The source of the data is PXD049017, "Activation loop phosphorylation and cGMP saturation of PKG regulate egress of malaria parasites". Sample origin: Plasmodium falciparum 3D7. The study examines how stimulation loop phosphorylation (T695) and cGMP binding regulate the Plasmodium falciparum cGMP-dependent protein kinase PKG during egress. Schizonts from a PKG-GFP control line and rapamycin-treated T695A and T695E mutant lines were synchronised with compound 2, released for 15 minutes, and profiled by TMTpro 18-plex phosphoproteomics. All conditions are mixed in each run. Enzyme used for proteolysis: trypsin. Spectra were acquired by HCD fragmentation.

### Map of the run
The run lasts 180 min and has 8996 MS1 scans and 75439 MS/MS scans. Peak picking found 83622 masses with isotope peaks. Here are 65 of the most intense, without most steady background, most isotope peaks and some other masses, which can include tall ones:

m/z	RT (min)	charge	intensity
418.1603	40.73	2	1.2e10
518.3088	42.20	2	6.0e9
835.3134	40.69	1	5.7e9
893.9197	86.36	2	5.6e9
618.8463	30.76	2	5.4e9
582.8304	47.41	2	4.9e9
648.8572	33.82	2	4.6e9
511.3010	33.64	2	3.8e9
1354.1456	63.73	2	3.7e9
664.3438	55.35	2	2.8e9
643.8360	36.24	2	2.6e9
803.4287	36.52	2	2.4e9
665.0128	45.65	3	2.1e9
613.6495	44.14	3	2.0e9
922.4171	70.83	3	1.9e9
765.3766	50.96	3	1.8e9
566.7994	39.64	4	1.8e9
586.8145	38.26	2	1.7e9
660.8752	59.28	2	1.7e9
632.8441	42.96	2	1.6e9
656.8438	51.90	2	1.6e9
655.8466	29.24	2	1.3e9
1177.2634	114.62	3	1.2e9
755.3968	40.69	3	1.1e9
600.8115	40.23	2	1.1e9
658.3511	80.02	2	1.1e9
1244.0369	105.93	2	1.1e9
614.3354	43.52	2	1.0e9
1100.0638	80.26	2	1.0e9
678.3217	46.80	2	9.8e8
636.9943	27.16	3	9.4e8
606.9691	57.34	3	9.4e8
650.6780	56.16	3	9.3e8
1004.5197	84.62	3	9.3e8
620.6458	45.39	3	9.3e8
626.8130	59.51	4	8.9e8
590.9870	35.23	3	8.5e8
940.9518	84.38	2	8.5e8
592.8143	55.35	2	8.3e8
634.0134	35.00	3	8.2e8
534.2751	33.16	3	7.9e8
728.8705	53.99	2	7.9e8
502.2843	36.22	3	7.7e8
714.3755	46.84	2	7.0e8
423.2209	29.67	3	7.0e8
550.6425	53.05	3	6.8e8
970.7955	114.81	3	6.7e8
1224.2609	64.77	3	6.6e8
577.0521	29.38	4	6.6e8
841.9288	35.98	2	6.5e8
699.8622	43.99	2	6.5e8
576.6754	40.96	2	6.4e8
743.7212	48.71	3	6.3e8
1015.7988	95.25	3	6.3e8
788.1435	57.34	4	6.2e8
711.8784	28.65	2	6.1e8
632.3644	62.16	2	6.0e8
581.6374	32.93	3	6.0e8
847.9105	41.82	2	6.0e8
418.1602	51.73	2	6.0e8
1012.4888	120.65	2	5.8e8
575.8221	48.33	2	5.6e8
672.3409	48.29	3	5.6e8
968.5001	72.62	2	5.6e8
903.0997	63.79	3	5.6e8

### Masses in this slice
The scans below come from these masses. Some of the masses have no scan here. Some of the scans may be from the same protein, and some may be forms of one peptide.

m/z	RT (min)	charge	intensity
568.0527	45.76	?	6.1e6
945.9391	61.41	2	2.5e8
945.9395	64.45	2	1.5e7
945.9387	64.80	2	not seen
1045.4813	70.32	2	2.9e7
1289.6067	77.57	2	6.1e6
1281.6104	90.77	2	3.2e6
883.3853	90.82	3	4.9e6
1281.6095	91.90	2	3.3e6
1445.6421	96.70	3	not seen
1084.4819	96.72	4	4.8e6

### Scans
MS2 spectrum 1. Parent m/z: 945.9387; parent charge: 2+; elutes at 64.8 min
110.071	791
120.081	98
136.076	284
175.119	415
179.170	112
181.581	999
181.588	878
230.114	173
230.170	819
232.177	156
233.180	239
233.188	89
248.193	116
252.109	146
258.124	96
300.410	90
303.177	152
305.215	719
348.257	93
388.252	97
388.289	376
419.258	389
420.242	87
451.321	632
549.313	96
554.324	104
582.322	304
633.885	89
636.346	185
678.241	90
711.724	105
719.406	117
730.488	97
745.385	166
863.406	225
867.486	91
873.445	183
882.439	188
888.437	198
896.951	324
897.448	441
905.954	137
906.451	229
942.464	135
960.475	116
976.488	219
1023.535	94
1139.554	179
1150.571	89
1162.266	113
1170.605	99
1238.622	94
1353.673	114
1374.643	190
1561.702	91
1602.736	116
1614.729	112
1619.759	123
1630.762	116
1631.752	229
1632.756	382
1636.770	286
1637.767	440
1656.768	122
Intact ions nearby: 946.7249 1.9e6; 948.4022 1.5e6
Top candidate: [+304.2071]-NYYQSQS[+79.9663]SFVQR (fairly confident); else [+304.2071]-NYYQS[+79.9663]QSSFVQR (doubtful)
The fragments leave the site open.
From: a variant or close relative of Rhomboid-like protease (PF3D7_1114100.1, Q8IIM2)
Ions assigned (best match):
immonium F 120.081
immonium Y 136.076
y1 175.119
y2 303.177
intact tag 305.215
b1 419.258
y4 549.313
a2 554.324
b2 582.322
y5 636.346
b3 745.385
b4 873.445
parent-H3PO4++ 896.951
parent-H3PO4++ isotope 897.448
b5-H2O 942.464
b5 960.475
y11-H3PO4 1374.643

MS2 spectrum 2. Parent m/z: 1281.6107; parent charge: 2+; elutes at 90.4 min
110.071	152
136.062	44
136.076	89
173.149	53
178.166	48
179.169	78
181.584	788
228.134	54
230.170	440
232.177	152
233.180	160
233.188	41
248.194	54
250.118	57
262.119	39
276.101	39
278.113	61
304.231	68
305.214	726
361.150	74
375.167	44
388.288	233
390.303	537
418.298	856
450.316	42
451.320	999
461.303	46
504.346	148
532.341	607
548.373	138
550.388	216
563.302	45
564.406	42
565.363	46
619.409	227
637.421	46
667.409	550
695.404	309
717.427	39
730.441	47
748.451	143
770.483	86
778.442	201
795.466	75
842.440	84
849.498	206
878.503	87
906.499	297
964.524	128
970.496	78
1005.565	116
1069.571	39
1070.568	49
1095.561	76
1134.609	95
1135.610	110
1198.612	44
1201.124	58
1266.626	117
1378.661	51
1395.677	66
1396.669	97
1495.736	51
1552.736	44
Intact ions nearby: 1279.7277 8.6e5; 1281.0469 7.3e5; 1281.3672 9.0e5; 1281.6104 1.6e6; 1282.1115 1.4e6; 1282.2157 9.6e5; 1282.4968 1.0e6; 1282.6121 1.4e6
Top candidate: [+304.2071]-INYM[+15.9949]QVEGNMDTES[+79.9663]VK[+304.2071] (leaning); else [+304.2071]-INYM[+15.9949]QVEGNMDT[+79.9663]ESVK[+304.2071] (doubtful)
The fragments leave the site open.
From: SUMO-activating enzyme subunit (PF3D7_1237000, Q8I553)
Ions assigned (best match):
immonium Y 136.076
int. QV 228.134
int. NY-CO 250.118
int. M[+15.9949]Q 276.101
int. NY 278.113
intact tag 305.214
int. M[+15.9949]QV 375.167
a1 390.303
b1 418.298
y1 451.320
a2 504.346
b2 532.341
y2 550.388
y3-H3PO4 619.409
a3 667.409
b3 695.404
y4-H3PO4 748.451
b4-CH4SO 778.442
b4 842.440
y5-H3PO4 849.498
b5-CH4SO 906.499
y6-H3PO4 964.524
b5 970.496
b6-CH4SO 1005.565
b6 1069.571
b6 isotope 1070.568
y7-H3PO4 1095.561
b7-CH4SO 1134.609
b7-CH4SO isotope 1135.610
b7 1198.612
y9-H3PO4 1266.626
y10-H3PO4 1395.677
y10-H3PO4 isotope 1396.669

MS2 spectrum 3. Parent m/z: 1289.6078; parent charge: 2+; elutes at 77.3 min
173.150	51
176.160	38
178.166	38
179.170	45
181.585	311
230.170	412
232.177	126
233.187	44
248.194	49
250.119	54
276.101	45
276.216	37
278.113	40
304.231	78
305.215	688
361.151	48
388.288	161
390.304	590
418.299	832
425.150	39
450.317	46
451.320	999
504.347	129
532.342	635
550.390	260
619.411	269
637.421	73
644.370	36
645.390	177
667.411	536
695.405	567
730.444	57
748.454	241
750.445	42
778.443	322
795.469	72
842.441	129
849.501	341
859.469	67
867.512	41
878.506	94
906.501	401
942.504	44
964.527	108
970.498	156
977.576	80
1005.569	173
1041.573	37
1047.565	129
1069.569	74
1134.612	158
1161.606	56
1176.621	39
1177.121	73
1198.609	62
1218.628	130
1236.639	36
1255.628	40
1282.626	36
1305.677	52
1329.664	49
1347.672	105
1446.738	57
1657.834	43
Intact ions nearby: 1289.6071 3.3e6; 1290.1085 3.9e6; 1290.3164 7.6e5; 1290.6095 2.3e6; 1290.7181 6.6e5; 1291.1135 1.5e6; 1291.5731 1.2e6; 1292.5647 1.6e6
Top candidate: [+304.2071]-INYM[+15.9949]QVEGNM[+15.9949]DTES[+79.9663]VK[+304.2071] (tentative); else [+304.2071]-INYM[+15.9949]QVEGNM[+15.9949]DT[+79.9663]ESVK[+304.2071] (doubtful)
The fragments leave the site open.
From: SUMO-activating enzyme subunit (PF3D7_1237000, Q8I553)
Ions assigned (best match):
int. NY-CO 250.119
int. M[+15.9949]Q 276.101
int. NY 278.113
intact tag 305.215
a1 390.304
b1 418.299
int. NYM[+15.9949] 425.150
y1 451.320
a2 504.347
b2 532.342
y2 550.390
y3-H3PO4 619.411
a3 667.411
b3 695.405
y4-H3PO4 748.454
b4-CH4SO 778.443
b4 842.441
y5-H3PO4 849.501
b5-CH4SO 906.501
a5 942.504
y6-H3PO4 964.527
b5 970.498
b6-CH4SO 1005.569
a6 1041.573
b6 1069.569
b7-CH4SO 1134.612
b7 1198.609
b8 1255.628
y9-H3PO4 1282.626
b9-CH4SO 1305.677

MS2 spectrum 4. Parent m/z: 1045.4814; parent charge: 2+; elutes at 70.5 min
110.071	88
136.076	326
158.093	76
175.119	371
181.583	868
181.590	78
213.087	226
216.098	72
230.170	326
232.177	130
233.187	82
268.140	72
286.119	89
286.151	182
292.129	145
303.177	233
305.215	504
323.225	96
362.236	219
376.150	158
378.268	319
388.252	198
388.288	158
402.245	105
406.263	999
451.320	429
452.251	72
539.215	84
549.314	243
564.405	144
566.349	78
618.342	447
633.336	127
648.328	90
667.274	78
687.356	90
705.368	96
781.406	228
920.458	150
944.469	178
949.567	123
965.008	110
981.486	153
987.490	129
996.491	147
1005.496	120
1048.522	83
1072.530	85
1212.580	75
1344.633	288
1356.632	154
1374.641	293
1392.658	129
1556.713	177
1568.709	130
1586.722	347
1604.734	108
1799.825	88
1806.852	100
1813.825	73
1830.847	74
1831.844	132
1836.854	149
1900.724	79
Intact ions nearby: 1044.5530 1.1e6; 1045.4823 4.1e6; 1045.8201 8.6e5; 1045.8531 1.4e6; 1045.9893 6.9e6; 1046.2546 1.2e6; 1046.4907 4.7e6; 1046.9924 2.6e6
Top candidate: [+304.2071]-TPDYYQSQS[+79.9663]SFVQR (fairly confident); else [+304.2071]-TPDYYQS[+79.9663]QSSFVQR (doubtful)
The fragments leave the site open.
From: Rhomboid-like protease (PF3D7_1114100.1, Q8IIM2)
Ions assigned (best match):
immonium Y 136.076
y1-NH3 158.093
y1 175.119
int. PD 213.087
int. QS 216.098
y2-NH3 286.151
int. YQ 292.129
y2 303.177
intact tag 305.215
int. PDY 376.150
a1 378.268
y3 402.245
b1 406.263
int. PDYY 539.215
y4 549.314
b3 618.342
int. PDYYQ 667.274
y6-H3PO4 705.368
b4 781.406
y8-H3PO4 920.458
b5 944.469
parent-H3PO4++ 996.491
y9-H3PO4 1048.522
b6 1072.530
b9-H3PO4 1356.632
y11-H3PO4 1374.641
y13-H3PO4 1586.722

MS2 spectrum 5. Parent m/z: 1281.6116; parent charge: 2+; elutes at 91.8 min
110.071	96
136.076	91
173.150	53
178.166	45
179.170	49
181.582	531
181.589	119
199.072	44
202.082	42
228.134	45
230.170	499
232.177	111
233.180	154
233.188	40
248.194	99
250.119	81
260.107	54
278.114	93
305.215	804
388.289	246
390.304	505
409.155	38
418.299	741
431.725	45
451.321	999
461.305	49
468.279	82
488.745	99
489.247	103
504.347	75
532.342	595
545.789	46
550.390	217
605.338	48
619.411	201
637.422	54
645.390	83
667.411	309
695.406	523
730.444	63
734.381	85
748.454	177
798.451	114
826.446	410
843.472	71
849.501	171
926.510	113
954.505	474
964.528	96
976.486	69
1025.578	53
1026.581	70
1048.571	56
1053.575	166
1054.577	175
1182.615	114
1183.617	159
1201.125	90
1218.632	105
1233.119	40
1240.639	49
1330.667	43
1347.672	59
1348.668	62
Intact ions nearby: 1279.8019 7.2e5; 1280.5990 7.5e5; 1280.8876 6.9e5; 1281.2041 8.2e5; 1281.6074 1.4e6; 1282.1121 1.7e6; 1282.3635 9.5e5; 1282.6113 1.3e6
Top candidate: [+304.2071]-INYMQVEGNM[+15.9949]DTES[+79.9663]VK[+304.2071] (leaning); else [+304.2071]-INYMQVEGNM[+15.9949]DT[+79.9663]ESVK[+304.2071] (doubtful)
The fragments leave the site open.
From: SUMO-activating enzyme subunit (PF3D7_1237000, Q8I553)
Ions assigned (best match):
immonium Y 136.076
int. QV 228.134
int. NY-CO 250.119
int. MQ 260.107
int. NY 278.114
intact tag 305.215
a1 390.304
int. NYM 409.155
b1 418.299
y1 451.321
a2 504.347
b2 532.342
y2 550.390
y3-H3PO4 619.411
a3 667.411
b3 695.406
y4-H3PO4 748.454
a4 798.451
b4 826.446
y5-H3PO4 849.501
a5 926.510
b5 954.505
y6-H3PO4 964.528
a6 1025.578
b6 1053.575
b6 isotope 1054.577
b7 1182.615
b7 isotope 1183.617

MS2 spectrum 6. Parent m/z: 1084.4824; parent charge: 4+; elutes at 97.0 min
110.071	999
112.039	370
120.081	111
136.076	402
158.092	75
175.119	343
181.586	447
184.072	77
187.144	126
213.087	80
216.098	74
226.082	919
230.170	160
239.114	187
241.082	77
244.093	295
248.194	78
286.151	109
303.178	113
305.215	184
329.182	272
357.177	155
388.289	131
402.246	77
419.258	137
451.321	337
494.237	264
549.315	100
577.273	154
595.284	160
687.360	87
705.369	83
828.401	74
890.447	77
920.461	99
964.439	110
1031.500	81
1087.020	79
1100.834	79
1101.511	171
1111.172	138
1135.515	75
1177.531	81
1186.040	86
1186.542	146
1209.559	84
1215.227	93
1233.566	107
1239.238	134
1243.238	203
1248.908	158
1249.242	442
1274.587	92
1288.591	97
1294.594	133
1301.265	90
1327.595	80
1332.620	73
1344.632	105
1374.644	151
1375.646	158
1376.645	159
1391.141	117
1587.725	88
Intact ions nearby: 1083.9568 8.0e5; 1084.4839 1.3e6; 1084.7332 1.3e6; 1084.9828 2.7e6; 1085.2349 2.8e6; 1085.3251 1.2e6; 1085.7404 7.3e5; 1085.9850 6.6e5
Top candidate: [+42.0106]-SNIHTLAEYRDDYAENTPFNRTPDYYQSQSS[+79.9663]FVQR (tentative); else [+42.0106]-SNIHTLAEYRDDYAENTPFNRTPDYYQSQS[+79.9663]SFVQR (doubtful)
The fragments leave the site open.
From: Rhomboid-like protease (PF3D7_1114100.1, Q8IIM2)
Ions assigned (best match):
immonium H 110.071
immonium F 120.081
immonium Y 136.076
y1-NH3 158.092
y1 175.119
int. PD 213.087
a2 216.098
b2-H2O 226.082
int. HT 239.114
b2 244.093
y2-NH3 286.151
y2 303.178
a3 329.182
b3 357.177
y3 402.246
b4 494.237
y4 549.315
b5-H2O 577.273
b5 595.284
y6-H3PO4 705.369
b8-H2O 890.447
y8-H3PO4 920.461
b28+++ 1135.515
b23++ 1374.644

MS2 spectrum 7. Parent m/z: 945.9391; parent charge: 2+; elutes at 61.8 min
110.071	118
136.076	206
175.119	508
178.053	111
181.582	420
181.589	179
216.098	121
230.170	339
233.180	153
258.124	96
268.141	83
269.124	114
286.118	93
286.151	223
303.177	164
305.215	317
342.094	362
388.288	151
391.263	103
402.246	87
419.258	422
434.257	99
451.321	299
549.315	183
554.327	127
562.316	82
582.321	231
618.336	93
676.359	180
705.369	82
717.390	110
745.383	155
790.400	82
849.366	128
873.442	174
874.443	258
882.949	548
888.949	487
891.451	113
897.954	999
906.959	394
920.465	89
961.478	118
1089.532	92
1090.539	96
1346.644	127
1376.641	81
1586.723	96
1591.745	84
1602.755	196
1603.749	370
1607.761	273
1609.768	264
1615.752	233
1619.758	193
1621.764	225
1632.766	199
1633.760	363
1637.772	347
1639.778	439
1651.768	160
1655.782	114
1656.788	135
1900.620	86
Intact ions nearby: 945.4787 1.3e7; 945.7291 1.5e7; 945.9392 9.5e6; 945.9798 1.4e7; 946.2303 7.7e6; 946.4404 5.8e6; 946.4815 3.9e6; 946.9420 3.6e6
The same precursor as scan 1, but 3 min earlier. A modification may sit on another residue here, which would move the fragments between the two sites. Recurring here: scan 1's b1, b2, b3, b4, y1, y2 and y4.
Top candidate: [+304.2071]-NYYQSQSS[+79.9663]FVQR (fairly confident); else [+304.2071]-NYYQSQS[+79.9663]SFVQR (doubtful)
The fragments leave the site open.
From: a variant or close relative of Rhomboid-like protease (PF3D7_1114100.1, Q8IIM2)
Ions assigned (best match):
immonium Y 136.076
y1 175.119
y2-NH3 286.151
y2 303.177
intact tag 305.215
a1 391.263
y3 402.246
b1 419.258
y4 549.315
a2 554.327
b2 582.321
y5-H3PO4 618.336
y6-H3PO4 705.369
a3 717.390
b3 745.383
b4 873.442
y8-H3PO4 920.465

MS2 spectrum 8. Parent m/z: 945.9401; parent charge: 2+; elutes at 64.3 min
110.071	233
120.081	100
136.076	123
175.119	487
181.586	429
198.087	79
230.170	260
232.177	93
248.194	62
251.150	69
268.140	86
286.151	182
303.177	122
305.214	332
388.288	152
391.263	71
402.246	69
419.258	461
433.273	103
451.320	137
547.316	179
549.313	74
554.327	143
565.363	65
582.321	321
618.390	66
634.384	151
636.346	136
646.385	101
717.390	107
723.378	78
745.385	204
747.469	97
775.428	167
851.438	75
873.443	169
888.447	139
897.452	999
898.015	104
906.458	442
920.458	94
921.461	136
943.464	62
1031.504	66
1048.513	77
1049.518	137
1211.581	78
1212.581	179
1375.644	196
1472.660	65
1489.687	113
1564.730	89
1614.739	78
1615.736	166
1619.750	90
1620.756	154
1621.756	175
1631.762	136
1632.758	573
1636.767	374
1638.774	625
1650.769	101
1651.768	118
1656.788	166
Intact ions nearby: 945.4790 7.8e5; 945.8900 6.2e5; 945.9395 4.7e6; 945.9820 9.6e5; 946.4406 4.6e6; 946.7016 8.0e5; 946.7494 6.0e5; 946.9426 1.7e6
The same precursor as scan 7, but 3 min later. A modification may sit on another residue here, which would move the fragments between the two sites. Shared peaks include scan 7's b1, b2, b3, b4, y1, y2, y3 and y4.
Top candidate: [+304.2071]-NYYQS[+79.9663]QSSFVQR (confident)
From: a variant or close relative of Rhomboid-like protease (PF3D7_1114100.1, Q8IIM2)
Ions assigned:
immonium F 120.081
immonium Y 136.076
y1 175.119
y2-NH3 286.151
y2 303.177
intact tag 305.214
a1 391.263
y3 402.246
b1 419.258
y4 549.313
a2 554.327
b2 582.321
y5 636.346
a3 717.390
y6 723.378
b3 745.385
y7 851.438
b4 873.443
y8-H3PO4 920.458
y9-H3PO4 1048.513
y10-H3PO4 1211.581

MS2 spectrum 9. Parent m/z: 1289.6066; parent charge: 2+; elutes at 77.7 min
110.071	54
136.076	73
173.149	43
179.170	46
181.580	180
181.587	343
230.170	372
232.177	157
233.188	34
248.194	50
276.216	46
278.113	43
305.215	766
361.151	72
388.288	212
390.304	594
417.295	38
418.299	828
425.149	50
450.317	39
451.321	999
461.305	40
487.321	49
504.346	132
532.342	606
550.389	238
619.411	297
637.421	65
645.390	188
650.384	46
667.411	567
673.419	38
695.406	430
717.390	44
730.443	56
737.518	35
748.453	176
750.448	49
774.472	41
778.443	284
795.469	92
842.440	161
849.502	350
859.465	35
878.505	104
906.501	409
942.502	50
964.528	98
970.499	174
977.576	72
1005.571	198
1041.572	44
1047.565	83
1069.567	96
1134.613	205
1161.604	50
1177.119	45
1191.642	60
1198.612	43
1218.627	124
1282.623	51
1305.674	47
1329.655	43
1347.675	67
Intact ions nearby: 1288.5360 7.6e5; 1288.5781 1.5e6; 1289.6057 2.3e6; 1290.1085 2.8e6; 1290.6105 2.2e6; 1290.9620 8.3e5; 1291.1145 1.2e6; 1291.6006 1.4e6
Top candidate: [+304.2071]-INYM[+15.9949]QVEGNM[+15.9949]DTES[+79.9663]VK[+304.2071] (fairly confident)
From: SUMO-activating enzyme subunit (PF3D7_1237000, Q8I553)
Ions assigned:
immonium Y 136.076
int. NY 278.113
intact tag 305.215
a1 390.304
b1 418.299
int. NYM[+15.9949] 425.149
y1 451.321
a2 504.346
b2 532.342
y2 550.389
y3-H3PO4 619.411
a3 667.411
b3 695.406
y3 717.390
y4-H3PO4 748.453
b4-CH4SO 778.443
b4 842.440
y5-H3PO4 849.502
b5-CH4SO 906.501
a5 942.502
y6-H3PO4 964.528
b5 970.499
b6-CH4SO 1005.571
a6 1041.572
b6 1069.567
b7-CH4SO 1134.613
b8-CH4SO 1191.642
b7 1198.612
y9-H3PO4 1282.623
b9-CH4SO 1305.674

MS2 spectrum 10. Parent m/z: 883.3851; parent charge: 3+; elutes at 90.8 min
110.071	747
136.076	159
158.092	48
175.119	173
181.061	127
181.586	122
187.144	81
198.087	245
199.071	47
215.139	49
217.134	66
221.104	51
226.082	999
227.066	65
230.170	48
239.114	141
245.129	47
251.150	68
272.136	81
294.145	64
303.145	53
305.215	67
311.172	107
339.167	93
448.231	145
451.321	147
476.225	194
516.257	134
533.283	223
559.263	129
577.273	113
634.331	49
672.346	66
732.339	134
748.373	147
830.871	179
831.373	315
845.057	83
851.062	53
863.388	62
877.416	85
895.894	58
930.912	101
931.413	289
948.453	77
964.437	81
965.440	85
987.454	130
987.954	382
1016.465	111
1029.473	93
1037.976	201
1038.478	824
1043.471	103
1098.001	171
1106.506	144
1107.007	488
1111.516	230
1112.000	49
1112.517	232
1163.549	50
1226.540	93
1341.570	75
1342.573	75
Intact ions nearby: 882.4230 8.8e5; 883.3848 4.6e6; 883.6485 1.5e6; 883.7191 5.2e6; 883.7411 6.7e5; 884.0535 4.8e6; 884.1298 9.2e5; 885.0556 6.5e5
Top candidate: [+42.0106]-S[+79.9663]NIHTLAEYRDDYAENTPFNR (confident)
From: Rhomboid-like protease (PF3D7_1114100.1, Q8IIM2)
Ions assigned:
immonium H 110.071
immonium Y 136.076
y1-NH3 158.092
y1 175.119
int. TL-CO 187.144
int. TL 215.139
int. PF-CO 217.134
int. HT-H2O 221.104
b2-H3PO4 226.082
int. HT 239.114
int. PF 245.129
int. IH 251.150
y2-NH3 272.136
b3-H3PO4 339.167
b4-H3PO4 476.225
y4-NH3 516.257
y4 533.283
b5-H3PO4 577.273
y5 634.331
y6 748.373
y13++ 830.871
y13++ isotope 831.373
y7 877.416
y15++ 930.912
y8 948.453
y16++ 987.454
y17++ 1037.976
y18-NH3++ 1098.001
y18++ 1106.506
y9 1111.516
y9 isotope 1112.517
y10 1226.540
y11 1341.570
y11 isotope 1342.573

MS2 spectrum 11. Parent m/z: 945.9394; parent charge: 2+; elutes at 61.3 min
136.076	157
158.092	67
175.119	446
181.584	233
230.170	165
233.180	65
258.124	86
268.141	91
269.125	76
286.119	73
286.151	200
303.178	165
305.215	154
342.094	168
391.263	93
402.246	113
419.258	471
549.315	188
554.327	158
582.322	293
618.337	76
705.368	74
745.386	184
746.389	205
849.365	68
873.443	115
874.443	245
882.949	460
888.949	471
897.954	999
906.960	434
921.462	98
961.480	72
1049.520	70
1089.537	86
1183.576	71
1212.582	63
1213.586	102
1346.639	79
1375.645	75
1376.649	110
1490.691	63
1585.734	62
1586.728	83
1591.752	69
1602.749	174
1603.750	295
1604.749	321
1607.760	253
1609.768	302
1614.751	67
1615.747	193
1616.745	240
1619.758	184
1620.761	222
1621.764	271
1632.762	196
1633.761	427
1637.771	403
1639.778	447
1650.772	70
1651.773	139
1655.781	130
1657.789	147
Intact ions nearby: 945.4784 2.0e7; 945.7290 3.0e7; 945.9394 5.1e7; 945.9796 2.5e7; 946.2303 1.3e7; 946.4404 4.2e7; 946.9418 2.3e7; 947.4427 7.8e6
Same precursor as scan 7 and at about the same time. Shared peaks include that scan's b1, b2, b3, b4, y1, y2, y3 and y4.
Top candidate: [+304.2071]-NYYQSQSS[+79.9663]FVQR (fairly confident); else [+304.2071]-NYYQSQS[+79.9663]SFVQR (doubtful)
The fragments leave the site open.
From: a variant or close relative of Rhomboid-like protease (PF3D7_1114100.1, Q8IIM2)
Ions assigned (best match):
immonium Y 136.076
y1-NH3 158.092
y1 175.119
y2-NH3 286.151
y2 303.178
intact tag 305.215
a1 391.263
y3 402.246
b1 419.258
y4 549.315
a2 554.327
b2 582.322
y5-H3PO4 618.337
y6-H3PO4 705.368
b3 745.386
b4 873.443

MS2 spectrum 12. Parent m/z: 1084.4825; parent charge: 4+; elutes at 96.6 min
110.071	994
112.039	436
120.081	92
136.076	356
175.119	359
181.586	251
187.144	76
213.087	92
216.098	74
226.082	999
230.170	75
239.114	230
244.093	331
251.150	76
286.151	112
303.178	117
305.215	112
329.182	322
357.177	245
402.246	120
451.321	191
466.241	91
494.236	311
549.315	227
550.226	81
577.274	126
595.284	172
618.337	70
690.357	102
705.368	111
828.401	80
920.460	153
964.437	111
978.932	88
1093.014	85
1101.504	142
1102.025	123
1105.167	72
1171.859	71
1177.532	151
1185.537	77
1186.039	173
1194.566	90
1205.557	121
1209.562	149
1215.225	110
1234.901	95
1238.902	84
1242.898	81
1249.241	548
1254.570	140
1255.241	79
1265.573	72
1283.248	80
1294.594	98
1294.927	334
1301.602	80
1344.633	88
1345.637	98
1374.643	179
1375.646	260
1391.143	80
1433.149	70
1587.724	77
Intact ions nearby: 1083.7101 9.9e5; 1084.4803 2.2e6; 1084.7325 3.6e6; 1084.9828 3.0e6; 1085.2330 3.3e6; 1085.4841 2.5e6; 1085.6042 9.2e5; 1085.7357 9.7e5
Relative to scan 4, this peptide measures about 2244.95 Da heavier. The peaks in common include that scan's y1, y2, y3 and y4.
Top candidate: [+42.0106]-SNIHTLAEYRDDYAENTPFNRTPDYYQSQSS[+79.9663]FVQR (leaning); else [+42.0106]-SNIHTLAEYRDDYAENTPFNRTPDYYQSQS[+79.9663]SFVQR (doubtful)
The fragments leave the site open.
From: Rhomboid-like protease (PF3D7_1114100.1, Q8IIM2)
Ions assigned (best match):
immonium H 110.071
immonium F 120.081
immonium Y 136.076
y1 175.119
int. PD 213.087
a2 216.098
b2-H2O 226.082
int. HT 239.114
b2 244.093
int. IH 251.150
y2-NH3 286.151
y2 303.178
a3 329.182
b3 357.177
y3 402.246
a4 466.241
b4 494.236
y4 549.315
int. YRDD 550.226
b5-H2O 577.274
b5 595.284
y5-H3PO4 618.337
b6-H2O 690.357
y6-H3PO4 705.368
y8-H3PO4 920.460
b23++ 1374.643

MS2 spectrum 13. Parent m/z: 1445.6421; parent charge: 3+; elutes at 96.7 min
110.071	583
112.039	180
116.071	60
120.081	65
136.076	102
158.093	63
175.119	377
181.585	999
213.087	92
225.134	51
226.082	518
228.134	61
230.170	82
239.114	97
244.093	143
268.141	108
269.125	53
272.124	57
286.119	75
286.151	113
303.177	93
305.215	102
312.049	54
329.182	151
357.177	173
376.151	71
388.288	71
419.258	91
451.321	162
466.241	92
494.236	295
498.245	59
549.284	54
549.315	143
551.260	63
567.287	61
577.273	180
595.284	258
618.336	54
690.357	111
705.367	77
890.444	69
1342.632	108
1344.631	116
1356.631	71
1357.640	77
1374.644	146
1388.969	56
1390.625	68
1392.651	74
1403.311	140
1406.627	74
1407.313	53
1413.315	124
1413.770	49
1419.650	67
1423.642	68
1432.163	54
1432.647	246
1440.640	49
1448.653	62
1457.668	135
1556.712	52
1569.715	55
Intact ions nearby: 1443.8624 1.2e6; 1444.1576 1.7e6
Relative to scan 4, this peptide measures about 2244.96 Da heavier. The peaks in common include that scan's y1, y2 and y4.
Top candidate: [+42.0106]-SNIHTLAEYRDDYAENTPFNRTPDYYQSQSS[+79.9663]FVQR (leaning); else [+42.0106]-SNIHTLAEYRDDYAENTPFNRTPDYYQSQS[+79.9663]SFVQR (doubtful); else [+42.0106]-SNIHTLAEYRDDYAENT[+79.9663]PFNRTPDYYQSQSSFVQR (doubtful)
The fragments leave the site open.
From: Rhomboid-like protease (PF3D7_1114100.1, Q8IIM2)
Ions assigned (best match):
immonium H 110.071
immonium F 120.081
immonium Y 136.076
y1-NH3 158.093
y1 175.119
int. PD 213.087
b2-H2O 226.082
int. NI 228.134
int. HT 239.114
b2 244.093
y2-NH3 286.151
y2 303.177
a3 329.182
b3 357.177
int. PDY 376.151
a4 466.241
b4 494.236
y4 549.315
a5 567.287
b5-H2O 577.273
b5 595.284
y5-H3PO4 618.336
b6-H2O 690.357
y6-H3PO4 705.367
b8-H2O 890.444
b11 1342.632
b23++ 1374.644
b24-NH3++ 1423.642
b24++ 1432.163
b12-NH3 1440.640
b12 1457.668

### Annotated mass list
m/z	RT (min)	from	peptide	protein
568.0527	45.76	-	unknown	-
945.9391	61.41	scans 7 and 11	[+304.2071]-NYYQSQSS[+79.9663]FVQR (site uncertain)	a variant or close relative of Rhomboid-like protease (Q8IIM2)
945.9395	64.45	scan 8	[+304.2071]-NYYQS[+79.9663]QSSFVQR	a variant or close relative of Rhomboid-like protease (Q8IIM2)
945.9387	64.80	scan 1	[+304.2071]-NYYQSQS[+79.9663]SFVQR (site uncertain)	a variant or close relative of Rhomboid-like protease (Q8IIM2)
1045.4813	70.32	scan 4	[+304.2071]-TPDYYQSQS[+79.9663]SFVQR (site uncertain)	Rhomboid-like protease (Q8IIM2)
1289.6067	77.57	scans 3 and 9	[+304.2071]-INYM[+15.9949]QVEGNM[+15.9949]DTES[+79.9663]VK[+304.2071]	SUMO-activating enzyme subunit (Q8I553)
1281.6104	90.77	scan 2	[+304.2071]-INYM[+15.9949]QVEGNMDTES[+79.9663]VK[+304.2071] (site uncertain)	SUMO-activating enzyme subunit (Q8I553)
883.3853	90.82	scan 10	[+42.0106]-S[+79.9663]NIHTLAEYRDDYAENTPFNR	Rhomboid-like protease (Q8IIM2)
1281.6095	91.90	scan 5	[+304.2071]-INYMQVEGNM[+15.9949]DTES[+79.9663]VK[+304.2071] (site uncertain)	SUMO-activating enzyme subunit (Q8I553)
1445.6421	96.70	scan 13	[+42.0106]-SNIHTLAEYRDDYAENTPFNRTPDYYQSQSS[+79.9663]FVQR (site uncertain)	Rhomboid-like protease (Q8IIM2)
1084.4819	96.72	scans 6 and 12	[+42.0106]-SNIHTLAEYRDDYAENTPFNRTPDYYQSQSS[+79.9663]FVQR (site uncertain)	Rhomboid-like protease (Q8IIM2)

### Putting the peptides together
- Scans 1, 4, 6, 7, 8, 10, 11, 12 and 13: 4 peptides of Rhomboid-like protease (PF3D7_1114100.1, Q8IIM2) or of its close relatives.